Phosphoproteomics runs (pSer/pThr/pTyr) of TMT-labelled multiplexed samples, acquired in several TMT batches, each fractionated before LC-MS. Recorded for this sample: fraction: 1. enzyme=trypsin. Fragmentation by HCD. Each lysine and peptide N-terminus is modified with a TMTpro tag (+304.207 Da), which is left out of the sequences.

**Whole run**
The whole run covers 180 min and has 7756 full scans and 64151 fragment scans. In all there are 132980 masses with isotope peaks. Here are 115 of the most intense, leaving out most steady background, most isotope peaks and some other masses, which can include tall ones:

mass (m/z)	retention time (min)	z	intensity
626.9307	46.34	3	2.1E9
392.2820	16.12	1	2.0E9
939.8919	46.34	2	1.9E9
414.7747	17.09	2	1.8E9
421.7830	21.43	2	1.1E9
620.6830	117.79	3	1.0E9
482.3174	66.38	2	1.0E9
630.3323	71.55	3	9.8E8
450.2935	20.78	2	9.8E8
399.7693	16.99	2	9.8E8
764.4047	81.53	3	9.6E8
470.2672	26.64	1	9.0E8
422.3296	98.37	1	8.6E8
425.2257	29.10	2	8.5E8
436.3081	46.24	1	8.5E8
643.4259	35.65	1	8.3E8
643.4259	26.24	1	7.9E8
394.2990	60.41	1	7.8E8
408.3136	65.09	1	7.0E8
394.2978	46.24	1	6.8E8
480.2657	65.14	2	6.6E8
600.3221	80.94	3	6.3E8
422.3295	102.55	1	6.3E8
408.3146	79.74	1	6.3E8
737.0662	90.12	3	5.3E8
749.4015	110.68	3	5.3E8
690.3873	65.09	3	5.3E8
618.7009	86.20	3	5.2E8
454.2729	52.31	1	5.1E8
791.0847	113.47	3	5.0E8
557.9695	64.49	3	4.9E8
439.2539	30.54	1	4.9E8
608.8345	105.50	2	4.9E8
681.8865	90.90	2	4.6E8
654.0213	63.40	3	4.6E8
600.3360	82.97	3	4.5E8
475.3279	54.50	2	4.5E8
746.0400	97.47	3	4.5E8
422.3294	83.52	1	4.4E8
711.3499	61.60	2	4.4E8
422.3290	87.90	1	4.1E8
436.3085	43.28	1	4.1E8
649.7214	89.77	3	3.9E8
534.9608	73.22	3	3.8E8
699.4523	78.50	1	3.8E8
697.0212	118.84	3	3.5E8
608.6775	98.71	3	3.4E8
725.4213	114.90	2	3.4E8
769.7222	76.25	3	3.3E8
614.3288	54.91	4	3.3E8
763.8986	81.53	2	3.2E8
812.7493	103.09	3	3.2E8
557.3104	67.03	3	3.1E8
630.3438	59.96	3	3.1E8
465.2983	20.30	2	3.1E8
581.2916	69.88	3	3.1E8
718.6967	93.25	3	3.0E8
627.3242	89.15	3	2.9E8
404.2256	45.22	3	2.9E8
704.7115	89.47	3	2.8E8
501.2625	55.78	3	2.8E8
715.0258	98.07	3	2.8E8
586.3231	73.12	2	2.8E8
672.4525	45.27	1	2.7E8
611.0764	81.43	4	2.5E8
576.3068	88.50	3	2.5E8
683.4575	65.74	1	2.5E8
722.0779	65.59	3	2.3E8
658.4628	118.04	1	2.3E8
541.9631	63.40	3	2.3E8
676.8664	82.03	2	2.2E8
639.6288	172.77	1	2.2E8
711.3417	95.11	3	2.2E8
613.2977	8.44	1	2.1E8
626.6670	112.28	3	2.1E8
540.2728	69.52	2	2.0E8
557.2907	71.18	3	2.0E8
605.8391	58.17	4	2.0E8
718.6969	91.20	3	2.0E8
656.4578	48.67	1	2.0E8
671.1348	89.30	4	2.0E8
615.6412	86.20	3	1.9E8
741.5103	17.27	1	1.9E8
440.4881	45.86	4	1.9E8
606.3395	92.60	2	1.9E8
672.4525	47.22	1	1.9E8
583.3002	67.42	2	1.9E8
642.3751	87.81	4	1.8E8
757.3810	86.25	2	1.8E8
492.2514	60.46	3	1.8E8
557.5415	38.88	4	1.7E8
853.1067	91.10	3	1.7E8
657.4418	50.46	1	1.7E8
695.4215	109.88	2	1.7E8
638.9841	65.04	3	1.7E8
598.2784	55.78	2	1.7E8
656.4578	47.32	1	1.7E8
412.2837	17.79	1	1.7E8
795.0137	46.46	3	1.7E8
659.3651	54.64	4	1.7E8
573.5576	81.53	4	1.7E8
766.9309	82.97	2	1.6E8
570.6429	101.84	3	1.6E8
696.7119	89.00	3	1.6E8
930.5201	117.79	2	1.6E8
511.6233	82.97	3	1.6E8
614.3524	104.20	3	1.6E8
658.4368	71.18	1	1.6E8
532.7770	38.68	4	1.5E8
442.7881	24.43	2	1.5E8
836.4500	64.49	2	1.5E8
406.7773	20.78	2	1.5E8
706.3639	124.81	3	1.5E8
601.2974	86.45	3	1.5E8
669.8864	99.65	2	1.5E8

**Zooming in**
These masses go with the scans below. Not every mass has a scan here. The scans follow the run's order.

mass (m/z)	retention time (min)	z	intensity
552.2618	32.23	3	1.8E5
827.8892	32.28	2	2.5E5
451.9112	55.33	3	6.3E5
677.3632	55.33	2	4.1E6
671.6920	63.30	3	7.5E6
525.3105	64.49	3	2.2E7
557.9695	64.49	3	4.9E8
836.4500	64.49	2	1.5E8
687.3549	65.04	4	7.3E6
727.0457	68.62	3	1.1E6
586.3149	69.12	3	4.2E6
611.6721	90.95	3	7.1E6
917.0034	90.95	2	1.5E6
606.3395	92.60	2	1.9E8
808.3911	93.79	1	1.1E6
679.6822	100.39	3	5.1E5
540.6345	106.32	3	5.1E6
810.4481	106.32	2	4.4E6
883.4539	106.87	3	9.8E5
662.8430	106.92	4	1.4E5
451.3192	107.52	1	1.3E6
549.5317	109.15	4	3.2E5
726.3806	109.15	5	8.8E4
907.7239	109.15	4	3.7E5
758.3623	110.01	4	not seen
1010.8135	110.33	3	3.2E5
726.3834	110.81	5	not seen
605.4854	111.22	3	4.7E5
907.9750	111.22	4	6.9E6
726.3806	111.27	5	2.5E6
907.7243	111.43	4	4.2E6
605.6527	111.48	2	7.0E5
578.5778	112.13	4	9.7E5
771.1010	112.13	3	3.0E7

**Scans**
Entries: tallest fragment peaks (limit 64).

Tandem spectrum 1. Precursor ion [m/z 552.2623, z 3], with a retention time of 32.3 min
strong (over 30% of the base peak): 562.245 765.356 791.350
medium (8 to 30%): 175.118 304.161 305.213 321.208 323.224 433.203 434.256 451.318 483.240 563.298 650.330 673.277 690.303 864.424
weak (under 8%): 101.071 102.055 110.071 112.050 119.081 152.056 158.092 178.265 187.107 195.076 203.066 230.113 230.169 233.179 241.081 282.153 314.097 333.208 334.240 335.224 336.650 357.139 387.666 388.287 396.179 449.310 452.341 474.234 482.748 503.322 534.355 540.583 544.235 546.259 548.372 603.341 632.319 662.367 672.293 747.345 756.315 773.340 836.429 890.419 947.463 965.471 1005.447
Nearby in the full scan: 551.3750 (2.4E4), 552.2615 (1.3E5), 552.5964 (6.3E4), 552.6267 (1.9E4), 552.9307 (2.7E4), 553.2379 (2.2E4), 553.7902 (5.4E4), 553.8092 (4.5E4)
Peak labels: 765.36 is b4 | 791.35 is y6 | 562.25 is y4 | 690.30 is y5 | 864.42 is b5 | 434.26 is b1 | 563.30 is b2 | 304.16 is y2 | 175.12 is y1 | 433.20 is y3 | 673.28 is y5-NH3 | 305.21 is whole tag | 650.33 is b3 | 102.06 is immonium E | 672.29 is y5-H2O | 336.65 is y5-H2O^2 | 747.35 is b4-H2O | 890.42 is y7 | 544.24 is y4-H2O | 230.11 is int(TQ) | 632.32 is b3-H2O | 546.26 is precursor-H2O^3 | 773.34 is y6-H2O | 396.18 is y6^2 | 101.07 is immonium Q | 965.47 is b6 | 947.46 is b6-H2O | 203.07 is int(SD) | 158.09 is y1-NH3 | 387.67 is y6-NH3^2 | 836.43 is a5 | 1005.45 is y8
Sequence: EESDVTQEEER, probability 0.99

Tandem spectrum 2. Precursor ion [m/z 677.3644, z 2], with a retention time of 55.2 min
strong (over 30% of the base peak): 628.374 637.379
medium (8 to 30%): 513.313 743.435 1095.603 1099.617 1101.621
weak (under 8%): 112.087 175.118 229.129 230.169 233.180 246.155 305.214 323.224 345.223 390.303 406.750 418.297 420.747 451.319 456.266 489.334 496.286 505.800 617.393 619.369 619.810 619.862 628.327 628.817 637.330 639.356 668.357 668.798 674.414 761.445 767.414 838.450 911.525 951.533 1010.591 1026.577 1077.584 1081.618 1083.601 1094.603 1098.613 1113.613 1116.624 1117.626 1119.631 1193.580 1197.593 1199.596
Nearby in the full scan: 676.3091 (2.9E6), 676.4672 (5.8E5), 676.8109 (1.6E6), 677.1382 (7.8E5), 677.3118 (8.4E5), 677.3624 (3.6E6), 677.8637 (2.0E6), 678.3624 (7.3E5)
Peak labels: 628.37 is precursor-H3PO4^2 | 513.31 is y5 | 743.44 is b5-H3PO4 | 418.30 is b1 | 246.16 is y2 | 175.12 is y1 | 838.45 is y9-H3PO4 | 489.33 is b2 | 617.39 is b3 | 305.21 is whole tag | 390.30 is a1 | 345.22 is y3 | 1010.59 is b8-H3PO4 | 668.36 is precursor-H2O^2 | 639.36 is y7-H3PO4 | 911.53 is b7-H3PO4 | 767.41 is y8-H3PO4 | 674.41 is b4 | 496.29 is y5-NH3 | 112.09 is immonium R-NH3 | 229.13 is y2-NH3
Sequence: LAQGS[Phospho]PAVAR, probability 0.99

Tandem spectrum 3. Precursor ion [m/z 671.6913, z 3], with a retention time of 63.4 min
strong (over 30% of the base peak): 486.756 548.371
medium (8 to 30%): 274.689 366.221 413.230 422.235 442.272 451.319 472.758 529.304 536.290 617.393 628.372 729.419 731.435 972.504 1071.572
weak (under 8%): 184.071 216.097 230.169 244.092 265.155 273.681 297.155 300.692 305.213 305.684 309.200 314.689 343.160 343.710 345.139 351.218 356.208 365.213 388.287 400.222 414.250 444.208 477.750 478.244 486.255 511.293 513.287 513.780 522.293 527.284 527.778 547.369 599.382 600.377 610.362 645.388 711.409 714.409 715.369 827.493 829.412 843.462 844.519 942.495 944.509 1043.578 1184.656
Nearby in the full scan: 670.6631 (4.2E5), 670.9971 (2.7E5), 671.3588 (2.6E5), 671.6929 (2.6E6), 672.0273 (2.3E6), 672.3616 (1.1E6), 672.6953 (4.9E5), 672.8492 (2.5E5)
Peak labels: 486.76 is b6^2 | 548.37 is y2 | 731.44 is y4-H3PO4 | 536.29 is b7^2 | 422.24 is b5^2 | 628.37 is b3 | 451.32 is y1 | 972.50 is b6 | 366.22 is y4-H3PO4^2 | 617.39 is y3-H3PO4 | 1071.57 is b7 | 413.23 is b5-H2O^2 | 442.27 is b1 | 529.30 is b2 | 729.42 is b4 | 274.69 is y2^2 | 356.21 is b4-H2O^2 | 844.52 is y5-H3PO4 | 477.75 is b6-H2O^2 | 365.21 is b4^2 | 305.21 is whole tag | 843.46 is b5 | 309.20 is y3-H3PO4^2 | 478.24 is b6-NH3^2 | 345.14 is int(TNE) | 829.41 is y4 | 610.36 is b3-H2O | 314.69 is b3^2 | 1184.66 is b8 | 265.16 is b2^2 | 527.78 is b7-NH3^2 | 527.28 is b7-H2O^2 | 216.10 is int(TN) | 942.50 is y5 | 244.09 is int(NE) | 600.38 is a3 | 305.68 is b3-H2O^2 | 715.37 is y3 | 343.16 is int(NEV) | 711.41 is b4-H2O | 511.29 is b2-H2O | 1043.58 is a7 | 444.21 is int(VTNE) | 944.51 is a6
Sequence: HSVTNEVINS[Phospho]PK, probability 0.99

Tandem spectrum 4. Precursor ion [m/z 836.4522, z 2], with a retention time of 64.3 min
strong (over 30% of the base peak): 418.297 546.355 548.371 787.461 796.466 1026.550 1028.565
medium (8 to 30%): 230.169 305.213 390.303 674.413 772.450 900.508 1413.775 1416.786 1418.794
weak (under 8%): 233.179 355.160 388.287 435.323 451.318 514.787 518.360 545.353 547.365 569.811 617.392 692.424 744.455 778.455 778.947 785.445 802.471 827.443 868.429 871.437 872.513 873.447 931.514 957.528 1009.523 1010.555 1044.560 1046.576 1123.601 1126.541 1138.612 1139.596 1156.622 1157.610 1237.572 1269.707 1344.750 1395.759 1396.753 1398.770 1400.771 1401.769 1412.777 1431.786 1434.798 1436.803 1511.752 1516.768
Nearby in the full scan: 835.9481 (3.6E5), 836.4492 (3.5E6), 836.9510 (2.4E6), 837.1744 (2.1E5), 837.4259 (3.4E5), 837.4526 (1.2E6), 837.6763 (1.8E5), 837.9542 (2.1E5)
Peak labels: 787.46 is precursor-H3PO4^2 | 548.37 is y2 | 546.36 is b2 | 1028.57 is y7-H3PO4 | 418.30 is b1 | 1026.55 is b7-H3PO4 | 305.21 is whole tag | 674.41 is y4-H3PO4 | 390.30 is a1 | 772.45 is b4 | 900.51 is b5 | 451.32 is y1 | 1126.54 is y7 | 518.36 is a2 | 617.39 is y3-H3PO4 | 957.53 is b6 | 1156.62 is y8-H3PO4 | 802.47 is y5-H3PO4 | 1123.60 is b8-H3PO4 | 931.51 is y6-H3PO4 | 827.44 is precursor-H2O^2 | 355.16 is int(QPE) | 514.79 is y7-H3PO4^2 | 872.51 is a5 | 744.46 is a4 | 1237.57 is y8-NH3
Sequence: LQPEQGS[Phospho]PK, probability 0.99

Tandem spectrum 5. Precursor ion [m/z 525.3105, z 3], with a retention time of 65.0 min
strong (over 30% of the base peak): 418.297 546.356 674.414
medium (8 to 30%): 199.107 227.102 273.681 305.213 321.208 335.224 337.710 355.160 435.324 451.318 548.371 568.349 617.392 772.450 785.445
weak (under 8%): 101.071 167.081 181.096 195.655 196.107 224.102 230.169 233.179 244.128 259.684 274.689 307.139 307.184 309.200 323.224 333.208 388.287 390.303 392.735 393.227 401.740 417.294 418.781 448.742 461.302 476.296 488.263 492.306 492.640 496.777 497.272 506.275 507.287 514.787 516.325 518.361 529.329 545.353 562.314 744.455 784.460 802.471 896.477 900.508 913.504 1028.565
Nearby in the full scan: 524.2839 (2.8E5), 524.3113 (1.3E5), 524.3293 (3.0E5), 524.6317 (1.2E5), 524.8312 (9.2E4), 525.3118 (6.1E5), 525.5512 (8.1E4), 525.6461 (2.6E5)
Compared with scan 4, the neutral mass is about 97.98 Da lighter. Shared peaks include that scan's b1, b2, b4, b5, y1 and y2. Shifted by that mass: scan 4's y7 to 1028.57.
Peak labels: 546.36 is b2 | 418.30 is b1 | 674.41 is y4 | 451.32 is y1 | 337.71 is y4^2 | 772.45 is b4 | 785.45 is y5-NH3 | 227.10 is int(PE) | 305.21 is whole tag | 548.37 is y2 | 199.11 is int(PE-CO) | 617.39 is y3 | 355.16 is int(QPE) | 101.07 is immonium Q | 518.36 is a2 | 802.47 is y5 | 274.69 is y2^2 | 514.79 is y7^2 | 309.20 is y3^2 | 390.30 is a1 | 393.23 is y5-NH3^2 | 529.33 is b2-NH3 | 392.74 is y5-H2O^2 | 900.51 is b5 | 744.46 is a4 | 401.74 is y5^2 | 506.28 is y7-NH3^2 | 224.10 is int(GS[Dehydrated]P) | 1028.57 is y7 | 784.46 is y5-H2O | 913.50 is y6-H2O | 167.08 is int(S[Dehydrated]P)
Sequence: LQPEQGS[Dehydrated]PK, probability 0.90

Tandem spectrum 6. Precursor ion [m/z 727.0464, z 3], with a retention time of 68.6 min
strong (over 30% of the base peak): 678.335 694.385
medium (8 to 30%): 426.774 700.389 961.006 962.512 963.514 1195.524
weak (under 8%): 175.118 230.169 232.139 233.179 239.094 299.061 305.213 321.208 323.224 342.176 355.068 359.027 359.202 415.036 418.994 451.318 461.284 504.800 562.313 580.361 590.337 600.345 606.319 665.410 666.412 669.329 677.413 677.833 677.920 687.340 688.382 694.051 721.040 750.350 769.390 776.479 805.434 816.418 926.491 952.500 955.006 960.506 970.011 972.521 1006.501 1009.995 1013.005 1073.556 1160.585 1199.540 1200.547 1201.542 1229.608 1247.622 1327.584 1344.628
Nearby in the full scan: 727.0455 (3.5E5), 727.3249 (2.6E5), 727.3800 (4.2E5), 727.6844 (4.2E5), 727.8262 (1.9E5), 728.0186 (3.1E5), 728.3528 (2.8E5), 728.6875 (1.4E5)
Peak labels: 694.39 is precursor-H3PO4^3 | 426.77 is b2^2 | 461.28 is b3-H3PO4^2 | 1160.59 is y11 | 359.20 is y3 | 1229.61 is y12-H3PO4 | 721.04 is precursor-H2O^3 | 175.12 is y1 | 600.35 is y5 | 805.43 is b10-H3PO4^2 | 816.42 is y7 | 305.21 is whole tag | 342.18 is y3-NH3 | 1073.56 is y10 | 1327.58 is y12 | 1344.63 is y13-H3PO4 | 504.80 is b4-H3PO4^2
Sequence: KDS[Phospho]SGSISEQLPSR, probability 0.98

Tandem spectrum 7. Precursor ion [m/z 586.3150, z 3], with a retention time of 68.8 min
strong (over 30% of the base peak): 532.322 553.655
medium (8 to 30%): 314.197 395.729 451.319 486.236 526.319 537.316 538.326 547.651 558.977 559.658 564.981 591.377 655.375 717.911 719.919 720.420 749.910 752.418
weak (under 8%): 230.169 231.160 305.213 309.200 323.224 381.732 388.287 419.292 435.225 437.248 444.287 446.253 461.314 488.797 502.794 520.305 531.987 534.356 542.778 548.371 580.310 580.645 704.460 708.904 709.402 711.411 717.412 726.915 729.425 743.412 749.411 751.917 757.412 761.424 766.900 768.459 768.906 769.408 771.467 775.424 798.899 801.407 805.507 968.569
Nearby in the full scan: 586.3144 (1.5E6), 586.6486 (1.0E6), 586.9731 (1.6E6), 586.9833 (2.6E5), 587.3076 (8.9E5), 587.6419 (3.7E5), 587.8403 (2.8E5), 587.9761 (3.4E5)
Peak labels: 553.66 is precursor-H3PO4^3 | 564.98 is precursor-CH4SO^3 | 314.20 is b3-H3PO4^2 | 591.38 is y3-CH4SO | 451.32 is y1 | 486.24 is b5-H2O^2 | 655.38 is y3 | 395.73 is b4-H3PO4^2 | 704.46 is y4-CH4SO | 580.65 is precursor-H2O^3 M+1 | 305.21 is whole tag | 580.31 is precursor-H2O^3 | 461.31 is b1 | 435.23 is int(YTLG) | 768.46 is y4 | 805.51 is y5-CH4SO | 534.36 is y2-CH4SO | 231.16 is b1^2 | 446.25 is b5-H3PO4^2 | 542.78 is b6-H2O^2 | 968.57 is y6-CH4SO | 502.79 is b6-H3PO4^2
Sequence: RPS[Phospho]YTLGM[Oxidation]K, probability 0.98

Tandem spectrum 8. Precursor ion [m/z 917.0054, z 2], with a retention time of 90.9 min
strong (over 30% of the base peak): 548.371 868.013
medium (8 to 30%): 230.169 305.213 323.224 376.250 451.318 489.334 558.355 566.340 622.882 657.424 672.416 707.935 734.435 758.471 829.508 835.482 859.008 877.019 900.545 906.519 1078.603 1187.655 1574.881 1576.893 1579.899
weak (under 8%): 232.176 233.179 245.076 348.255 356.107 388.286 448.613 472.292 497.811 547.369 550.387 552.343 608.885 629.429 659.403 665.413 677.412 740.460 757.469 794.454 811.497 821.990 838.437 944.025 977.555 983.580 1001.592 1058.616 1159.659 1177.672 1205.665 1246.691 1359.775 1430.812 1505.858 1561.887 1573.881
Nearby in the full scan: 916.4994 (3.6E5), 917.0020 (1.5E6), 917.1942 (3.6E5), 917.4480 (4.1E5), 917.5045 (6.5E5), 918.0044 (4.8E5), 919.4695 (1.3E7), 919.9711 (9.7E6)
Peak labels: 868.01 is precursor-H3PO4^2 | 548.37 is y2 | 451.32 is y1 | 1187.66 is b10-H3PO4 | 376.25 is b1 | 558.36 is b3-H3PO4 | 734.44 is y4 | 657.42 is b4-H3PO4 | 900.55 is b7-H3PO4 | 489.33 is b2 | 305.21 is whole tag | 835.48 is y5 | 829.51 is b6-H3PO4 | 906.52 is y6 | 1078.60 is y8 | 758.47 is b5-H3PO4 | 977.56 is y7 | 1159.66 is y9-H2O | 1001.59 is b8-H3PO4 | 348.26 is a1 | 1246.69 is y10-H3PO4 | 1177.67 is y9 | 1359.78 is y11-H3PO4 | 1058.62 is b9-H3PO4 | 659.40 is y3-H2O | 677.41 is y3 | 838.44 is b5-H2O
Sequence: ALS[Phospho]VTAATGEPK, probability 0.99

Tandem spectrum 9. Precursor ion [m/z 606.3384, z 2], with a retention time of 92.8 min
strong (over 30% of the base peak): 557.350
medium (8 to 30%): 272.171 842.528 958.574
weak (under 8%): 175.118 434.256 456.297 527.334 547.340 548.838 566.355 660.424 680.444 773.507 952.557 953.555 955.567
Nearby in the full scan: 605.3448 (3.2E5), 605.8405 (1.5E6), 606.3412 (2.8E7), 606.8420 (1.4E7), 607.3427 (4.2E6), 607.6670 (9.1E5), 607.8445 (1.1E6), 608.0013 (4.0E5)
Peak labels: 557.35 is precursor-H3PO4^2 | 660.42 is b3 | 547.34 is b2 | 175.12 is y1 | 773.51 is b4
Sequence: IELLPS[Phospho]R, probability 0.55

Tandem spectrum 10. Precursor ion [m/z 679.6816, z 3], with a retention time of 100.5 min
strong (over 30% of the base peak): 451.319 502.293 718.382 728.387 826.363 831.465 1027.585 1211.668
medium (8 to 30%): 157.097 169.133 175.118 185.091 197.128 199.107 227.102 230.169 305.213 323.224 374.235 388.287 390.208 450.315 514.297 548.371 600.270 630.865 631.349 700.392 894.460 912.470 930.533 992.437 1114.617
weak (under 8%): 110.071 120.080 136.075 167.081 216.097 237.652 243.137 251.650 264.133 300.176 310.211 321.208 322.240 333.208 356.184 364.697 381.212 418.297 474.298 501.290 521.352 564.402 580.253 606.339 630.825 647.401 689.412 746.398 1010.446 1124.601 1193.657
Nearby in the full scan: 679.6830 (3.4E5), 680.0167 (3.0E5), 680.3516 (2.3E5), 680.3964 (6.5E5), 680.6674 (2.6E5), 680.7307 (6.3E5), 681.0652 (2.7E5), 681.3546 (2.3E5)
Peak labels: 502.29 is b2-H3PO4 | 1211.67 is y11 | 1027.59 is y9 | 831.47 is y7 | 728.39 is b4-H3PO4 | 718.38 is y6 | 826.36 is b4 | 169.13 is int(PV-CO) | 514.30 is y9^2 | 227.10 is int(PE) | 197.13 is int(PV) | 305.21 is whole tag | 157.10 is int(PS-CO) | 930.53 is y8 | 992.44 is b6-H2O | 631.35 is y5 | 185.09 is int(PS) | 600.27 is b2 | 1114.62 is y10 | 912.47 is b6-H3PO4 | 199.11 is int(PE-CO) | 390.21 is y3 | 175.12 is y1 | 167.08 is int(PS-H2O) | 310.21 is int(PVL) | 1193.66 is y11-H2O | 381.21 is int(PSPV) | 606.34 is y11^2 | 1010.45 is b6 | 216.10 is int(SQ)
Sequence: S[Phospho]QPEPSPVLSQLSQR, probability 0.99

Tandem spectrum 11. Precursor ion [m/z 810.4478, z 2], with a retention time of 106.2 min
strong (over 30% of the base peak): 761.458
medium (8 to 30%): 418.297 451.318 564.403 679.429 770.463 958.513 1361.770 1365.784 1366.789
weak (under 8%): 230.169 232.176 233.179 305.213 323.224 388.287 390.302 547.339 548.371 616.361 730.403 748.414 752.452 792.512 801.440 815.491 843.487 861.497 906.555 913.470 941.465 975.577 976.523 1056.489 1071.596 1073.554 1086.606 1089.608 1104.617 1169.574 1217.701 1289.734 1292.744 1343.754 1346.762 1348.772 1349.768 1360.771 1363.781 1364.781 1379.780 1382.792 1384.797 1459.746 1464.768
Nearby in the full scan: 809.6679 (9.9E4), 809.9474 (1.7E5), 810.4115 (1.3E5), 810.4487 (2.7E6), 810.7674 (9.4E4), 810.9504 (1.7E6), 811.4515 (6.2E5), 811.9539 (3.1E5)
Peak labels: 761.46 is precursor-H3PO4^2 | 564.40 is y2 | 958.51 is b6-H3PO4 | 451.32 is y1 | 418.30 is b1 | 679.43 is y3 | 305.21 is whole tag | 1104.62 is y7-H3PO4 | 547.34 is b2 | 616.36 is b3-H3PO4 | 1071.60 is b7-H3PO4 | 390.30 is a1 | 975.58 is y6-H3PO4 | 730.40 is b4-H3PO4 | 906.56 is y5 | 1056.49 is b6 | 843.49 is b5-H3PO4 | 792.51 is y4 | 801.44 is precursor-H2O^2 | 1169.57 is b7 | 941.47 is b5 | 1073.55 is y6 | 913.47 is a5
Sequence: LES[Phospho]NIDLK, probability 0.99

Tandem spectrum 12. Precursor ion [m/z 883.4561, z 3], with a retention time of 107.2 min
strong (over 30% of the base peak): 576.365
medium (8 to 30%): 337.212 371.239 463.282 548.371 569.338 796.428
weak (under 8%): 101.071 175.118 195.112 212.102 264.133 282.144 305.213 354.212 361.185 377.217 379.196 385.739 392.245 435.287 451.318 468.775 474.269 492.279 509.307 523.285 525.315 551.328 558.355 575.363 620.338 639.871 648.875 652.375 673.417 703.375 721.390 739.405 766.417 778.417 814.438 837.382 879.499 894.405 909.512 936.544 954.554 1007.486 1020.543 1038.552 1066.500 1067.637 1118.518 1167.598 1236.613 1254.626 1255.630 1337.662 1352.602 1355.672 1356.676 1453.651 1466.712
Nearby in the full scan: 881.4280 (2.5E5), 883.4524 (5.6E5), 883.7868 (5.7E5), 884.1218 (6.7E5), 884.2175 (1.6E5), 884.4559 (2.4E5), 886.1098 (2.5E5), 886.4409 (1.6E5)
Peak labels: 576.37 is b3 | 569.34 is y5 | 463.28 is b2 | 548.37 is a3 | 796.43 is y8-H3PO4 | 371.24 is y3 | 894.41 is y8 | 673.42 is b4 | 620.34 is int(PPPSLQ) | 652.38 is y6-H3PO4 | 379.20 is int(PPPS) | 392.25 is b1 | 175.12 is y1 | 1067.64 is b8 | 523.29 is int(PPSLQ) | 1255.63 is y12-H3PO4 M+1 | 1356.68 is y13-H3PO4 M+1 | 739.41 is y7-H3PO4 | 909.51 is y9-H3PO4 | 1355.67 is y13-H3PO4 | 1007.49 is y9 | 1254.63 is y12-H3PO4 | 305.21 is whole tag | 1118.52 is y10-H2O | 954.55 is b7 | 1352.60 is y12 | 492.28 is int(PPPSL) | 1038.55 is y10-H3PO4 | 936.54 is b7-H2O | 435.29 is a2 | 354.21 is y3-NH3 | 551.33 is y5-H2O | 837.38 is y7 | 1453.65 is y13 | 264.13 is int(PPS-H2O) | 282.14 is int(PPS) | 558.36 is b3-H2O | 195.11 is int(PP) | 101.07 is immonium Q | 1167.60 is y11-H3PO4
Sequence: SALPPPSLQTSEELGST[Phospho]PTPVR, probability 0.95

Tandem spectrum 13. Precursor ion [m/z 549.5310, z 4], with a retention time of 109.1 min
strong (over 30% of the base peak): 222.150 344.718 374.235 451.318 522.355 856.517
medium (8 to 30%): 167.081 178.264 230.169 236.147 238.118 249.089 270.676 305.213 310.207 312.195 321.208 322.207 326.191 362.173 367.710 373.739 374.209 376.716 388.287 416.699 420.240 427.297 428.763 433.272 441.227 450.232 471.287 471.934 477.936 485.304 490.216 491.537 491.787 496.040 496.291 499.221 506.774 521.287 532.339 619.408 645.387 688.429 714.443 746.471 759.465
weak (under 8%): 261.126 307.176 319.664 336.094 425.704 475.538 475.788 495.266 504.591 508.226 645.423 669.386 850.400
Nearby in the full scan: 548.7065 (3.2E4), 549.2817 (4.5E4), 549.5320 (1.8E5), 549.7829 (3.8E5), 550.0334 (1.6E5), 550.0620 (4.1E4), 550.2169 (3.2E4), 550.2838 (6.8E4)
Peak labels: 451.32 is y1 | 522.36 is y2 | 344.72 is y4-H3PO4^2 | 856.52 is y6-H3PO4 | 428.76 is y6-H3PO4^2 | 688.43 is y4-H3PO4 | 310.21 is y3^2 | 305.21 is whole tag | 362.17 is int(TM[Oxidation]L) | 485.30 is y7-H3PO4^2 | 471.29 is b2-H3PO4 | 374.21 is int(M[Oxidation]LL) | 759.47 is y5-H3PO4 | 619.41 is y3 | 850.40 is b5-H2O | 336.09 is int(PAS[Phospho]) | 669.39 is b4-H3PO4
Sequence: S[Phospho]PPTTM[Oxidation]LLPAS[Phospho]PAK, probability 0.98

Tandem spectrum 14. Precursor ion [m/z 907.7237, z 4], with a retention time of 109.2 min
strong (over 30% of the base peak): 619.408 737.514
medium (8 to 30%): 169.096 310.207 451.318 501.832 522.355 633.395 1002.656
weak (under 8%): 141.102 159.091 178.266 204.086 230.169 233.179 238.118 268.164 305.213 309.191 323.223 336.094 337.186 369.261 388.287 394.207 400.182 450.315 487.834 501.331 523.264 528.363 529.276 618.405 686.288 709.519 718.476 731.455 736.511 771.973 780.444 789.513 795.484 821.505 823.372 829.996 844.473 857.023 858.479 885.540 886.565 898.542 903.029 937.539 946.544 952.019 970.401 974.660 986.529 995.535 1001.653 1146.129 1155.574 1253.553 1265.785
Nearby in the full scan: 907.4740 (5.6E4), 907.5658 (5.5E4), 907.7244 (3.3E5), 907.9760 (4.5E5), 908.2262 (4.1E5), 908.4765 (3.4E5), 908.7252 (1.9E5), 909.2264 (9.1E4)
Peak labels: 619.41 is y3 | 737.51 is b1 | 1002.66 is b4 | 451.32 is y1 | 501.83 is b4^2 | 310.21 is y3^2 | 633.40 is b7-H3PO4^2 | 169.10 is int(PA) | 522.36 is y2 | 718.48 is y4 | 369.26 is b1^2 | 305.21 is whole tag | 886.57 is y6 | 795.48 is b10-H3PO4^2 | 731.46 is b9-H3PO4^2 | 986.53 is b13-H2O^2 | 780.44 is b9^2 | 844.47 is b10^2 | 336.09 is int(S[Phospho]PA) | 268.16 is int(PAV) | 903.03 is b12-H3PO4^2 | 974.66 is a4 | 1265.79 is b7-H3PO4 | 789.51 is y5 | 946.54 is b13-H3PO4^2 | 400.18 is int(SQSP) | 141.10 is int(PA-CO) | 709.52 is a1 | 995.54 is b13^2 | 686.29 is int(PPS[Phospho]PVQ) | 159.09 is immonium W | 952.02 is b12^2 | 1146.13 is b17-H3PO4^2
Sequence: KPPAPPS[Phospho]PVQSQSPSTNWS[Phospho]PAVPAK, probability 0.85; alternatively KPPAPPS[Phospho]PVQSQS[Phospho]PSTNWSPAVPAK, probability 0.05
Positional isomers that this scan does not fully resolve.

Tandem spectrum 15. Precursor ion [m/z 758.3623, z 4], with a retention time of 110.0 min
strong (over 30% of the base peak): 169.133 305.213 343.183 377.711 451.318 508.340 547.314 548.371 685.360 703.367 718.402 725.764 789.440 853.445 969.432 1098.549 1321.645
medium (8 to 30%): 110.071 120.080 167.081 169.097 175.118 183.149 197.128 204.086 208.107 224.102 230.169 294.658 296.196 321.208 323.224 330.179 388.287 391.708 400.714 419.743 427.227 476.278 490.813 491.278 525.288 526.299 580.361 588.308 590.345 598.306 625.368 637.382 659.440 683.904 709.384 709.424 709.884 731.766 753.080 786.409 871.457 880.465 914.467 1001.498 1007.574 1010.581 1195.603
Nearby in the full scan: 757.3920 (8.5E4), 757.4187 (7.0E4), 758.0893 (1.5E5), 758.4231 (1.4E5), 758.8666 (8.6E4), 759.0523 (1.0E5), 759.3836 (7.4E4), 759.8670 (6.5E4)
Peak labels: 685.36 is y6 | 703.37 is b6-H3PO4 | 343.18 is y6^2 | 1098.55 is y11 | 547.31 is b4 | 969.43 is b8 | 1321.65 is y14-H3PO4 | 305.21 is whole tag | 786.41 is y7 | 598.31 is y12^2 | 296.20 is int(PVV) | 914.47 is y9 | 588.31 is y5 | 1001.50 is y10 | 476.28 is b3 | 120.08 is immonium F | 871.46 is b8-H3PO4 | 175.12 is y1 | 1195.60 is y12 | 294.66 is y5^2
Sequence: GGGASS[Phospho]PAPVVFTVGS[Phospho]PPSGATPPQSTR, probability 0.55; alternatively GGGAS[Phospho]SPAPVVFTVGS[Phospho]PPSGATPPQSTR, probability 0.35
Positional isomers that this scan does not fully resolve.

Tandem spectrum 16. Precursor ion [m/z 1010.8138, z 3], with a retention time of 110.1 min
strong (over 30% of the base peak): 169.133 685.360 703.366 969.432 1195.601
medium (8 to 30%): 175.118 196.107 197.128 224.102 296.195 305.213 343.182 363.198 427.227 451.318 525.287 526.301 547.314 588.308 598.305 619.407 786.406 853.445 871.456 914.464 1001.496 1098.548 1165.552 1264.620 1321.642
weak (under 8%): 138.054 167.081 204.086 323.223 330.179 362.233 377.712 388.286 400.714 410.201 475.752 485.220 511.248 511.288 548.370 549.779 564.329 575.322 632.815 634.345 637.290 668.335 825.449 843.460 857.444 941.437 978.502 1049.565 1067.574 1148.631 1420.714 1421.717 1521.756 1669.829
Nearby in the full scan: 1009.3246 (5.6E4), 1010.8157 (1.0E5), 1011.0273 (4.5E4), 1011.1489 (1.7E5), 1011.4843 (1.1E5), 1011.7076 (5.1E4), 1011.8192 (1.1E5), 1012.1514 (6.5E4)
Peak labels: 685.36 is y6 | 969.43 is b8 | 703.37 is b6-H3PO4 | 1195.60 is y12 | 169.13 is int(PV-CO) | 598.31 is y12^2 | 1321.64 is y14-H3PO4 | 1098.55 is y11 | 547.31 is b4 | 197.13 is int(PV) | 871.46 is b8-H3PO4 | 296.20 is int(PVV) | 786.41 is y7 | 1264.62 is b11 | 914.46 is y9 | 305.21 is whole tag | 175.12 is y1 | 1001.50 is y10 | 363.20 is y3 | 588.31 is y5 | 1165.55 is b10 | 343.18 is y6^2 | 857.44 is y8 | 1521.76 is y16-H3PO4 | 1421.72 is y15-H3PO4 M+1 | 634.35 is b5 | 632.82 is y13-H3PO4^2 | 511.25 is int(PPQST) | 668.34 is y6-NH3 | 1067.57 is b10-H3PO4 | 1420.71 is y15-H3PO4 | 410.20 is int(PPQS) | 549.78 is y11^2 | 941.44 is a8 | 362.23 is b1
Sequence: GGGASS[Phospho]PAPVVFTVGS[Phospho]PPSGATPPQSTR, probability 0.98

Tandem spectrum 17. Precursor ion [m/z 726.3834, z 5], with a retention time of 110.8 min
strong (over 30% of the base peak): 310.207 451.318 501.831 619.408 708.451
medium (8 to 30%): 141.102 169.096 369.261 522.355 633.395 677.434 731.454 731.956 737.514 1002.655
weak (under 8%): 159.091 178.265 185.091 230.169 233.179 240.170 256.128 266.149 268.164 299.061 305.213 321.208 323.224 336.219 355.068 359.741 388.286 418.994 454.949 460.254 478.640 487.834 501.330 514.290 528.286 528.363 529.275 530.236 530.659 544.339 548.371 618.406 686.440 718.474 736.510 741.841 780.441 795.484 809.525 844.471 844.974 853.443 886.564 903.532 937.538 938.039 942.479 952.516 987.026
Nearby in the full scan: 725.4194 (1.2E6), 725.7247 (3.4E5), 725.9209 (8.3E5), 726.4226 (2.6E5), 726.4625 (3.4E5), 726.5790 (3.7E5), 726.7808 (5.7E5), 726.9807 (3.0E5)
Peak labels: 619.41 is y3 | 501.83 is b4^2 | 310.21 is y3^2 | 451.32 is y1 | 737.51 is b1 | 522.36 is y2 | 169.10 is int(PA) | 1002.66 is b4 | 633.40 is b7-H3PO4^2 | 369.26 is b1^2 | 731.96 is b9-H3PO4^2 M+1 | 141.10 is int(PA-CO) | 731.45 is b9-H3PO4^2 | 780.44 is b9^2 | 795.48 is b10-H3PO4^2 | 159.09 is immonium W | 268.16 is int(PAV) | 886.56 is y6 | 844.97 is b10^2 M+1 | 305.21 is whole tag | 844.47 is b10^2 | 987.03 is b13-NH3^2 | 718.47 is y4 | 359.74 is y4^2 | 185.09 is int(SP) | 266.15 is int(PPA) | 460.25 is int(PPAPP)
Sequence: KPPAPPS[Phospho]PVQSQSPSTNWS[Phospho]PAVPAK, probability 0.50; alternatively KPPAPPS[Phospho]PVQSQS[Phospho]PSTNWSPAVPAK, probability 0.30; alternatively KPPAPPS[Phospho]PVQSQSPS[Phospho]TNWSPAVPAK, probability 0.05
Positional isomers that this scan does not fully resolve.

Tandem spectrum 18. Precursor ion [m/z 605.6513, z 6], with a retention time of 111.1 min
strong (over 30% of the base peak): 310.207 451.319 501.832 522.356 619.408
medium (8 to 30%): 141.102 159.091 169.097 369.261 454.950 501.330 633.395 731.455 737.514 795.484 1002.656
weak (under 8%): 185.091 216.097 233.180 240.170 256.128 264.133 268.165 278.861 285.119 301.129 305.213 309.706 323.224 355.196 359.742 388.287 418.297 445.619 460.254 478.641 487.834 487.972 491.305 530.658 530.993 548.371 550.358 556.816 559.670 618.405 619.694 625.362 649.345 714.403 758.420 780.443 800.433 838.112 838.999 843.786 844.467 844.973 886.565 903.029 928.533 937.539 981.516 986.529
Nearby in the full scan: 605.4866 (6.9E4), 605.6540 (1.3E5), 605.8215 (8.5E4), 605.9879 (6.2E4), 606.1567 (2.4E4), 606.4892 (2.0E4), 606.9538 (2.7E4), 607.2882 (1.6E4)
Peak labels: 501.83 is b4^2 | 310.21 is y3^2 | 619.41 is y3 | 451.32 is y1 | 522.36 is y2 | 169.10 is int(PA) | 369.26 is b1^2 | 737.51 is b1 | 731.46 is b9-H3PO4^2 | 141.10 is int(PA-CO) | 633.40 is b7-H3PO4^2 | 1002.66 is b4 | 795.48 is b10-H3PO4^2 | 159.09 is immonium W | 780.44 is b9^2 | 268.17 is int(PAV) | 305.21 is whole tag | 256.13 is int(SPA) | 839.00 is b11-H3PO4^2 | 886.57 is y6 | 986.53 is b13-H3PO4^2 | 359.74 is y4^2 | 185.09 is int(PS) | 355.20 is int(SPAV) | 216.10 is int(QS) | 844.97 is b10^2 M+1 | 301.13 is int(NW) | 903.03 is b12-H3PO4^2 | 550.36 is b5^2 | 460.25 is int(PPAPP) | 844.47 is b10^2
Sequence: KPPAPPS[Phospho]PVQSQS[Phospho]PSTNWSPAVPAK picked at isotope +1, probability 0.50; alternatively KPPAPPS[Phospho]PVQSQSPSTNWS[Phospho]PAVPAK picked at isotope +1, probability 0.30; alternatively KPPAPPS[Phospho]PVQSQS[Phospho]PSTN[Deamidated]WSPAVPAK, probability 0.10

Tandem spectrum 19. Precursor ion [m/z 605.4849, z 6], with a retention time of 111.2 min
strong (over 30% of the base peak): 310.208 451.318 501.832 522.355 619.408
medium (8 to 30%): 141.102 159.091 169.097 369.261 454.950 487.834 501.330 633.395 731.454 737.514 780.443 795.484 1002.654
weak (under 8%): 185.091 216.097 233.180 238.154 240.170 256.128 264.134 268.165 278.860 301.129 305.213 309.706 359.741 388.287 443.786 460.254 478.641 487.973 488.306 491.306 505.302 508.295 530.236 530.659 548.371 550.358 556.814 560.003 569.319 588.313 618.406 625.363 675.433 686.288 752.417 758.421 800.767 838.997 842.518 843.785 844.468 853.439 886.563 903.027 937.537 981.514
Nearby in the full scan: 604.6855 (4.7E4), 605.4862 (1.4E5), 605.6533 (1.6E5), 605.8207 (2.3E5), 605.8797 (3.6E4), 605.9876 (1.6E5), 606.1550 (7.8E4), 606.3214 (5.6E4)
Same neutral mass as scan 14, in a different charge state, but 2 min later. Recurring here: scan 14's b4^2, b9^2, b10^2, y1, y2, y3, y3^2 and y6.
Peak labels: 310.21 is y3^2 | 501.83 is b4^2 | 619.41 is y3 | 451.32 is y1 | 522.36 is y2 | 169.10 is int(PA) | 369.26 is b1^2 | 731.45 is b9-H3PO4^2 | 737.51 is b1 | 141.10 is int(PA-CO) | 633.40 is b7-H3PO4^2 | 1002.65 is b4 | 795.48 is b10-H3PO4^2 | 780.44 is b9^2 | 159.09 is immonium W | 268.17 is int(PAV) | 305.21 is whole tag | 460.25 is int(PPAPP) | 185.09 is int(SP) | 844.47 is b10^2 | 359.74 is y4^2 | 550.36 is b5^2 | 216.10 is int(QS) | 903.03 is b12-H3PO4^2 | 301.13 is int(NW) | 886.56 is y6 | 443.79 is y6^2 | 839.00 is b11-H3PO4^2 | 686.29 is int(PPS[Phospho]PVQ)
Sequence: KPPAPPS[Phospho]PVQSQSPSTNWS[Phospho]PAVPAK, probability 0.60; alternatively KPPAPPS[Phospho]PVQSQS[Phospho]PSTNWSPAVPAK, probability 0.20; alternatively KPPAPPS[Phospho]PVQSQSPS[Phospho]TNWSPAVPAK, probability 0.10
Positional isomers that this scan does not fully resolve.

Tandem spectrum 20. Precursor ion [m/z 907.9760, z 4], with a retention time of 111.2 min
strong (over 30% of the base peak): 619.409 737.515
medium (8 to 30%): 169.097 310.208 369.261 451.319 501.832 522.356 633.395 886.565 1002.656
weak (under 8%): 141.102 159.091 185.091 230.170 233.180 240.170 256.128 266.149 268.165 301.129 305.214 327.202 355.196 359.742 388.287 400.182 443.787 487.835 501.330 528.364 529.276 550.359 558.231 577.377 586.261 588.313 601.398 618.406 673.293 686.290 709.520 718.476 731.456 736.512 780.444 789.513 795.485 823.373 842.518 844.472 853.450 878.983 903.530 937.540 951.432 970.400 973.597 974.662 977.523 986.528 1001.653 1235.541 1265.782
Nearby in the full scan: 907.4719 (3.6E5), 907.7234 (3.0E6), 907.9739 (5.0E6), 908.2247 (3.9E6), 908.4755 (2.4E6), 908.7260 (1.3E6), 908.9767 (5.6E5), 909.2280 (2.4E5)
Peak labels: 619.41 is y3 | 737.52 is b1 | 1002.66 is b4 | 501.83 is b4^2 | 886.57 is y6 | 451.32 is y1 | 169.10 is int(PA) | 310.21 is y3^2 | 633.40 is b7-H3PO4^2 | 369.26 is b1^2 | 522.36 is y2 | 718.48 is y4 | 268.17 is int(PAV) | 256.13 is int(SPA) | 973.60 is y7 | 780.44 is b9^2 | 795.49 is b10-H3PO4^2 | 844.47 is b10^2 | 731.46 is b9-H3PO4^2 | 141.10 is int(PA-CO) | 709.52 is a1 | 986.53 is b13-H3PO4^2 | 305.21 is whole tag | 159.09 is immonium W | 974.66 is a4 | 686.29 is int(PPS[Phospho]PVQ) | 1265.78 is b7-H3PO4 | 355.20 is int(SPAV) | 789.51 is y5 | 443.79 is y6^2 | 550.36 is b5^2 | 359.74 is y4^2 | 586.26 is int(PSTNW) | 878.98 is b11-H2O^2 | 301.13 is int(NW) | 185.09 is int(PS) | 400.18 is int(PSTN) | 558.23 is int(PPS[Phospho]PV) | 266.15 is int(PPA) | 601.40 is y3-H2O | 673.29 is int(PSTNWS)
Sequence: KPPAPPS[Phospho]PVQSQS[Phospho]PSTNWSPAVPAK picked at isotope +1, probability 0.50; alternatively KPPAPPS[Phospho]PVQS[Phospho]QSPSTNWSPAVPAK picked at isotope +1, probability 0.45
Positional isomers that this scan does not fully resolve.

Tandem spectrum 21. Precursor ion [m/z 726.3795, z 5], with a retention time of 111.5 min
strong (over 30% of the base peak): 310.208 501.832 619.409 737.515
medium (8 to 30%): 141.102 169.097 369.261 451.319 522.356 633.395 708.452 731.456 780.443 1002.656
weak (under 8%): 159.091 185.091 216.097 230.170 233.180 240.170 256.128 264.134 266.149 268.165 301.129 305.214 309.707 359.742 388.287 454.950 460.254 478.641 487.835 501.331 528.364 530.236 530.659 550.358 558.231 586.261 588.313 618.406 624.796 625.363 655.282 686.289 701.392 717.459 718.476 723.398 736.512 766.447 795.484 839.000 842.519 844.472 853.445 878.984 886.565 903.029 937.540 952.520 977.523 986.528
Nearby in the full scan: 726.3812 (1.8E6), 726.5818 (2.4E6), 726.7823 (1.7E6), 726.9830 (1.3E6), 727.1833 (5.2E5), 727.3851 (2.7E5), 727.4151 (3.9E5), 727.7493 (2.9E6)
Same neutral mass as scan 14, at another charge, but 2 min later. A modification may sit on another residue here, which would move the fragments between the two sites. Recurring here: that scan's b9^2, b10^2, y1, y2, y3, y3^2, y4 and y6.
Peak labels: 619.41 is y3 | 501.83 is b4^2 | 310.21 is y3^2 | 737.52 is b1 | 451.32 is y1 | 522.36 is y2 | 169.10 is int(PA) | 1002.66 is b4 | 633.40 is b7-H3PO4^2 | 731.46 is b9-H3PO4^2 | 369.26 is b1^2 | 780.44 is b9^2 | 141.10 is int(PA-CO) | 795.48 is b10-H3PO4^2 | 268.17 is int(PAV) | 886.57 is y6 | 159.09 is immonium W | 844.47 is b10^2 | 256.13 is int(SPA) | 986.53 is b13-H3PO4^2 | 305.21 is whole tag | 718.48 is y4 | 550.36 is b5^2 | 185.09 is int(PS) | 686.29 is int(PPS[Phospho]PVQ) | 460.25 is int(PPAPP) | 359.74 is y4^2 | 558.23 is int(PPS[Phospho]PV) | 301.13 is int(NW) | 216.10 is int(QS) | 903.03 is b12-H3PO4^2 | 586.26 is int(PSTNW) | 266.15 is int(PPA) | 839.00 is b11-H3PO4^2 | 878.98 is b11-H2O^2
Sequence: KPPAPPS[Phospho]PVQSQS[Phospho]PSTNWSPAVPAK, probability 0.60; alternatively KPPAPPS[Phospho]PVQSQSPSTNWS[Phospho]PAVPAK, probability 0.30
Positional isomers that this scan does not fully resolve.

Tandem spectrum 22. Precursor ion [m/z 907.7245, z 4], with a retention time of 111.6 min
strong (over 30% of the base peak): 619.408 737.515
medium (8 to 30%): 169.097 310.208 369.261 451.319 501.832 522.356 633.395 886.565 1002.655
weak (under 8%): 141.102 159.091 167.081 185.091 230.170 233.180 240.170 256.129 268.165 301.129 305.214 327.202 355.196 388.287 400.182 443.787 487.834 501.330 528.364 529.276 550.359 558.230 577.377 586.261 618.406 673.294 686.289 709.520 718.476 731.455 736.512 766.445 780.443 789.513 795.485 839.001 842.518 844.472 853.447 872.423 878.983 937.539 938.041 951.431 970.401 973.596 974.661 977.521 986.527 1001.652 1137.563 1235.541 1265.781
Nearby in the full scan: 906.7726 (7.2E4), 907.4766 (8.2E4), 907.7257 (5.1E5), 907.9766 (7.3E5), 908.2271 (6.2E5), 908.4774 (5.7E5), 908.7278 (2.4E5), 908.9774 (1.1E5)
The same precursor as scan 14, but 2 min later. A modification may sit on another residue here, which would move the fragments between the two sites. Shared peaks include that scan's b10^2, y1, y2, y3, y3^2, y4, y5 and y6.
Peak labels: 619.41 is y3 | 737.52 is b1 | 501.83 is b4^2 | 1002.66 is b4 | 886.57 is y6 | 451.32 is y1 | 169.10 is int(PA) | 310.21 is y3^2 | 633.40 is b7-H3PO4^2 | 369.26 is b1^2 | 522.36 is y2 | 718.48 is y4 | 268.17 is int(PAV) | 973.60 is y7 | 780.44 is b9^2 | 256.13 is int(SPA) | 731.46 is b9-H3PO4^2 | 844.47 is b10^2 | 709.52 is a1 | 795.49 is b10-H3PO4^2 | 986.53 is b13-H3PO4^2 | 141.10 is int(PA-CO) | 305.21 is whole tag | 159.09 is immonium W | 789.51 is y5 | 974.66 is a4 | 686.29 is int(PPS[Phospho]PVQ) | 443.79 is y6^2 | 355.20 is int(SPAV) | 839.00 is b11-H3PO4^2 | 400.18 is int(PSTN) | 301.13 is int(NW) | 558.23 is int(PPS[Phospho]PV) | 878.98 is b11-H2O^2 | 185.09 is int(PS) | 1265.78 is b7-H3PO4 | 550.36 is b5^2 | 586.26 is int(PSTNW) | 167.08 is int(PS-H2O) | 673.29 is int(PSTNWS)
Sequence: KPPAPPS[Phospho]PVQSQS[Phospho]PSTNWSPAVPAK, probability 0.80; alternatively KPPAPPS[Phospho]PVQS[Phospho]QSPSTNWSPAVPAK, probability 0.10
Positional isomers that this scan does not fully resolve.

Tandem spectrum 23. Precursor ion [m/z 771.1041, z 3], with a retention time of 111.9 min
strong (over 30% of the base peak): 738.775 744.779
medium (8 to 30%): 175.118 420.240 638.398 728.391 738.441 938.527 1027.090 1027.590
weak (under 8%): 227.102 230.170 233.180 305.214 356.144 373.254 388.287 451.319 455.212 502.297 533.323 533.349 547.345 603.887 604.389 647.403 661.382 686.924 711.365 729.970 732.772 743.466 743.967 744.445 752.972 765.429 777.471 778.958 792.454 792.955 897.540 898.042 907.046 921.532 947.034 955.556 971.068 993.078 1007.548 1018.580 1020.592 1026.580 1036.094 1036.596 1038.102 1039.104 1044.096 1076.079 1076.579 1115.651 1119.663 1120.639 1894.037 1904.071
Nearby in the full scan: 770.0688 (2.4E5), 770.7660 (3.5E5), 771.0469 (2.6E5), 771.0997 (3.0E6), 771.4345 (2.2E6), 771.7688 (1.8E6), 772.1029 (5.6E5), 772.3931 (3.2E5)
Peak labels: 938.53 is y8 | 638.40 is b6-H3PO4^2 | 738.44 is precursor-H3PO4^3 | 728.39 is y6 | 420.24 is b1 | 175.12 is y1 | 743.97 is b8-H3PO4^2 M+1 | 547.35 is b4^2 | 743.47 is b8-H3PO4^2 | 502.30 is y4 | 1007.55 is y9-H3PO4 | 604.39 is b5^2 M+1 | 603.89 is b5^2 | 373.25 is y3 | 792.96 is b8^2 M+1 | 305.21 is whole tag | 356.14 is int(PEE) | 1120.64 is y10-H3PO4 | 792.45 is b8^2 | 661.38 is b3 | 533.32 is b2 | 455.21 is int(PEEV) | 765.43 is precursor-NH3^3 | 686.92 is b7-H3PO4^2 | 711.37 is y6-NH3 | 897.54 is y13-H3PO4^2
Sequence: DIQKLS[Phospho]PIPEEVVR, probability 0.99

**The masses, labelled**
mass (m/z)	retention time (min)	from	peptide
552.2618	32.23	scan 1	EESDVTQEEER
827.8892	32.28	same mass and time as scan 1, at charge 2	EESDVTQEEER
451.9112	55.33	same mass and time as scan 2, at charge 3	LAQGS[Phospho]PAVAR
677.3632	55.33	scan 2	LAQGS[Phospho]PAVAR
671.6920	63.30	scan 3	HSVTNEVINS[Phospho]PK
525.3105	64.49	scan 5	LQPEQGS[Dehydrated]PK
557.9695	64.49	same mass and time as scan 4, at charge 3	LQPEQGS[Phospho]PK
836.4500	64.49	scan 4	LQPEQGS[Phospho]PK
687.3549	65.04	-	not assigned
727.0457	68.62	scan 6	KDS[Phospho]SGSISEQLPSR
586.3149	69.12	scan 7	RPS[Phospho]YTLGM[Oxidation]K
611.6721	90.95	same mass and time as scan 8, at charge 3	ALS[Phospho]VTAATGEPK
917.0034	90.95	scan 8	ALS[Phospho]VTAATGEPK
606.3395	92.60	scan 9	IELLPS[Phospho]R (uncertain)
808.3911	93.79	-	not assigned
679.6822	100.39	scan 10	S[Phospho]QPEPSPVLSQLSQR
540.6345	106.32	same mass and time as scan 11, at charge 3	LES[Phospho]NIDLK
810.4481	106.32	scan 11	LES[Phospho]NIDLK
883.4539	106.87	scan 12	SALPPPSLQTSEELGST[Phospho]PTPVR
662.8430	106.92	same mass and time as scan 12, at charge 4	SALPPPSLQTSEELGST[Phospho]PTPVR
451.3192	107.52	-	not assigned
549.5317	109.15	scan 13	S[Phospho]PPTTM[Oxidation]LLPAS[Phospho]PAK
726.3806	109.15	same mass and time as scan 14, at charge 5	KPPAPPS[Phospho]PVQSQSPSTNWS[Phospho]PAVPAK (site uncertain)
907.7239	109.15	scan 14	KPPAPPS[Phospho]PVQSQSPSTNWS[Phospho]PAVPAK (site uncertain)
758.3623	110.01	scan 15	GGGASS[Phospho]PAPVVFTVGS[Phospho]PPSGATPPQSTR (site uncertain)
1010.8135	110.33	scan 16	GGGASS[Phospho]PAPVVFTVGS[Phospho]PPSGATPPQSTR
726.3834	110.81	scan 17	KPPAPPS[Phospho]PVQSQSPSTNWS[Phospho]PAVPAK (site uncertain)
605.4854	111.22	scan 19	KPPAPPS[Phospho]PVQSQSPSTNWS[Phospho]PAVPAK (site uncertain)
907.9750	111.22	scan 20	KPPAPPS[Phospho]PVQSQS[Phospho]PSTNWSPAVPAK picked at isotope +1 (site uncertain)
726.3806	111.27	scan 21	KPPAPPS[Phospho]PVQSQS[Phospho]PSTNWSPAVPAK (site uncertain)
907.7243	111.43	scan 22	KPPAPPS[Phospho]PVQSQS[Phospho]PSTNWSPAVPAK (site uncertain)
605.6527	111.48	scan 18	KPPAPPS[Phospho]PVQSQS[Phospho]PSTNWSPAVPAK picked at isotope +1 (modification uncertain)
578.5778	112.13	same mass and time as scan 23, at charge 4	DIQKLS[Phospho]PIPEEVVR
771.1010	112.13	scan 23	DIQKLS[Phospho]PIPEEVVR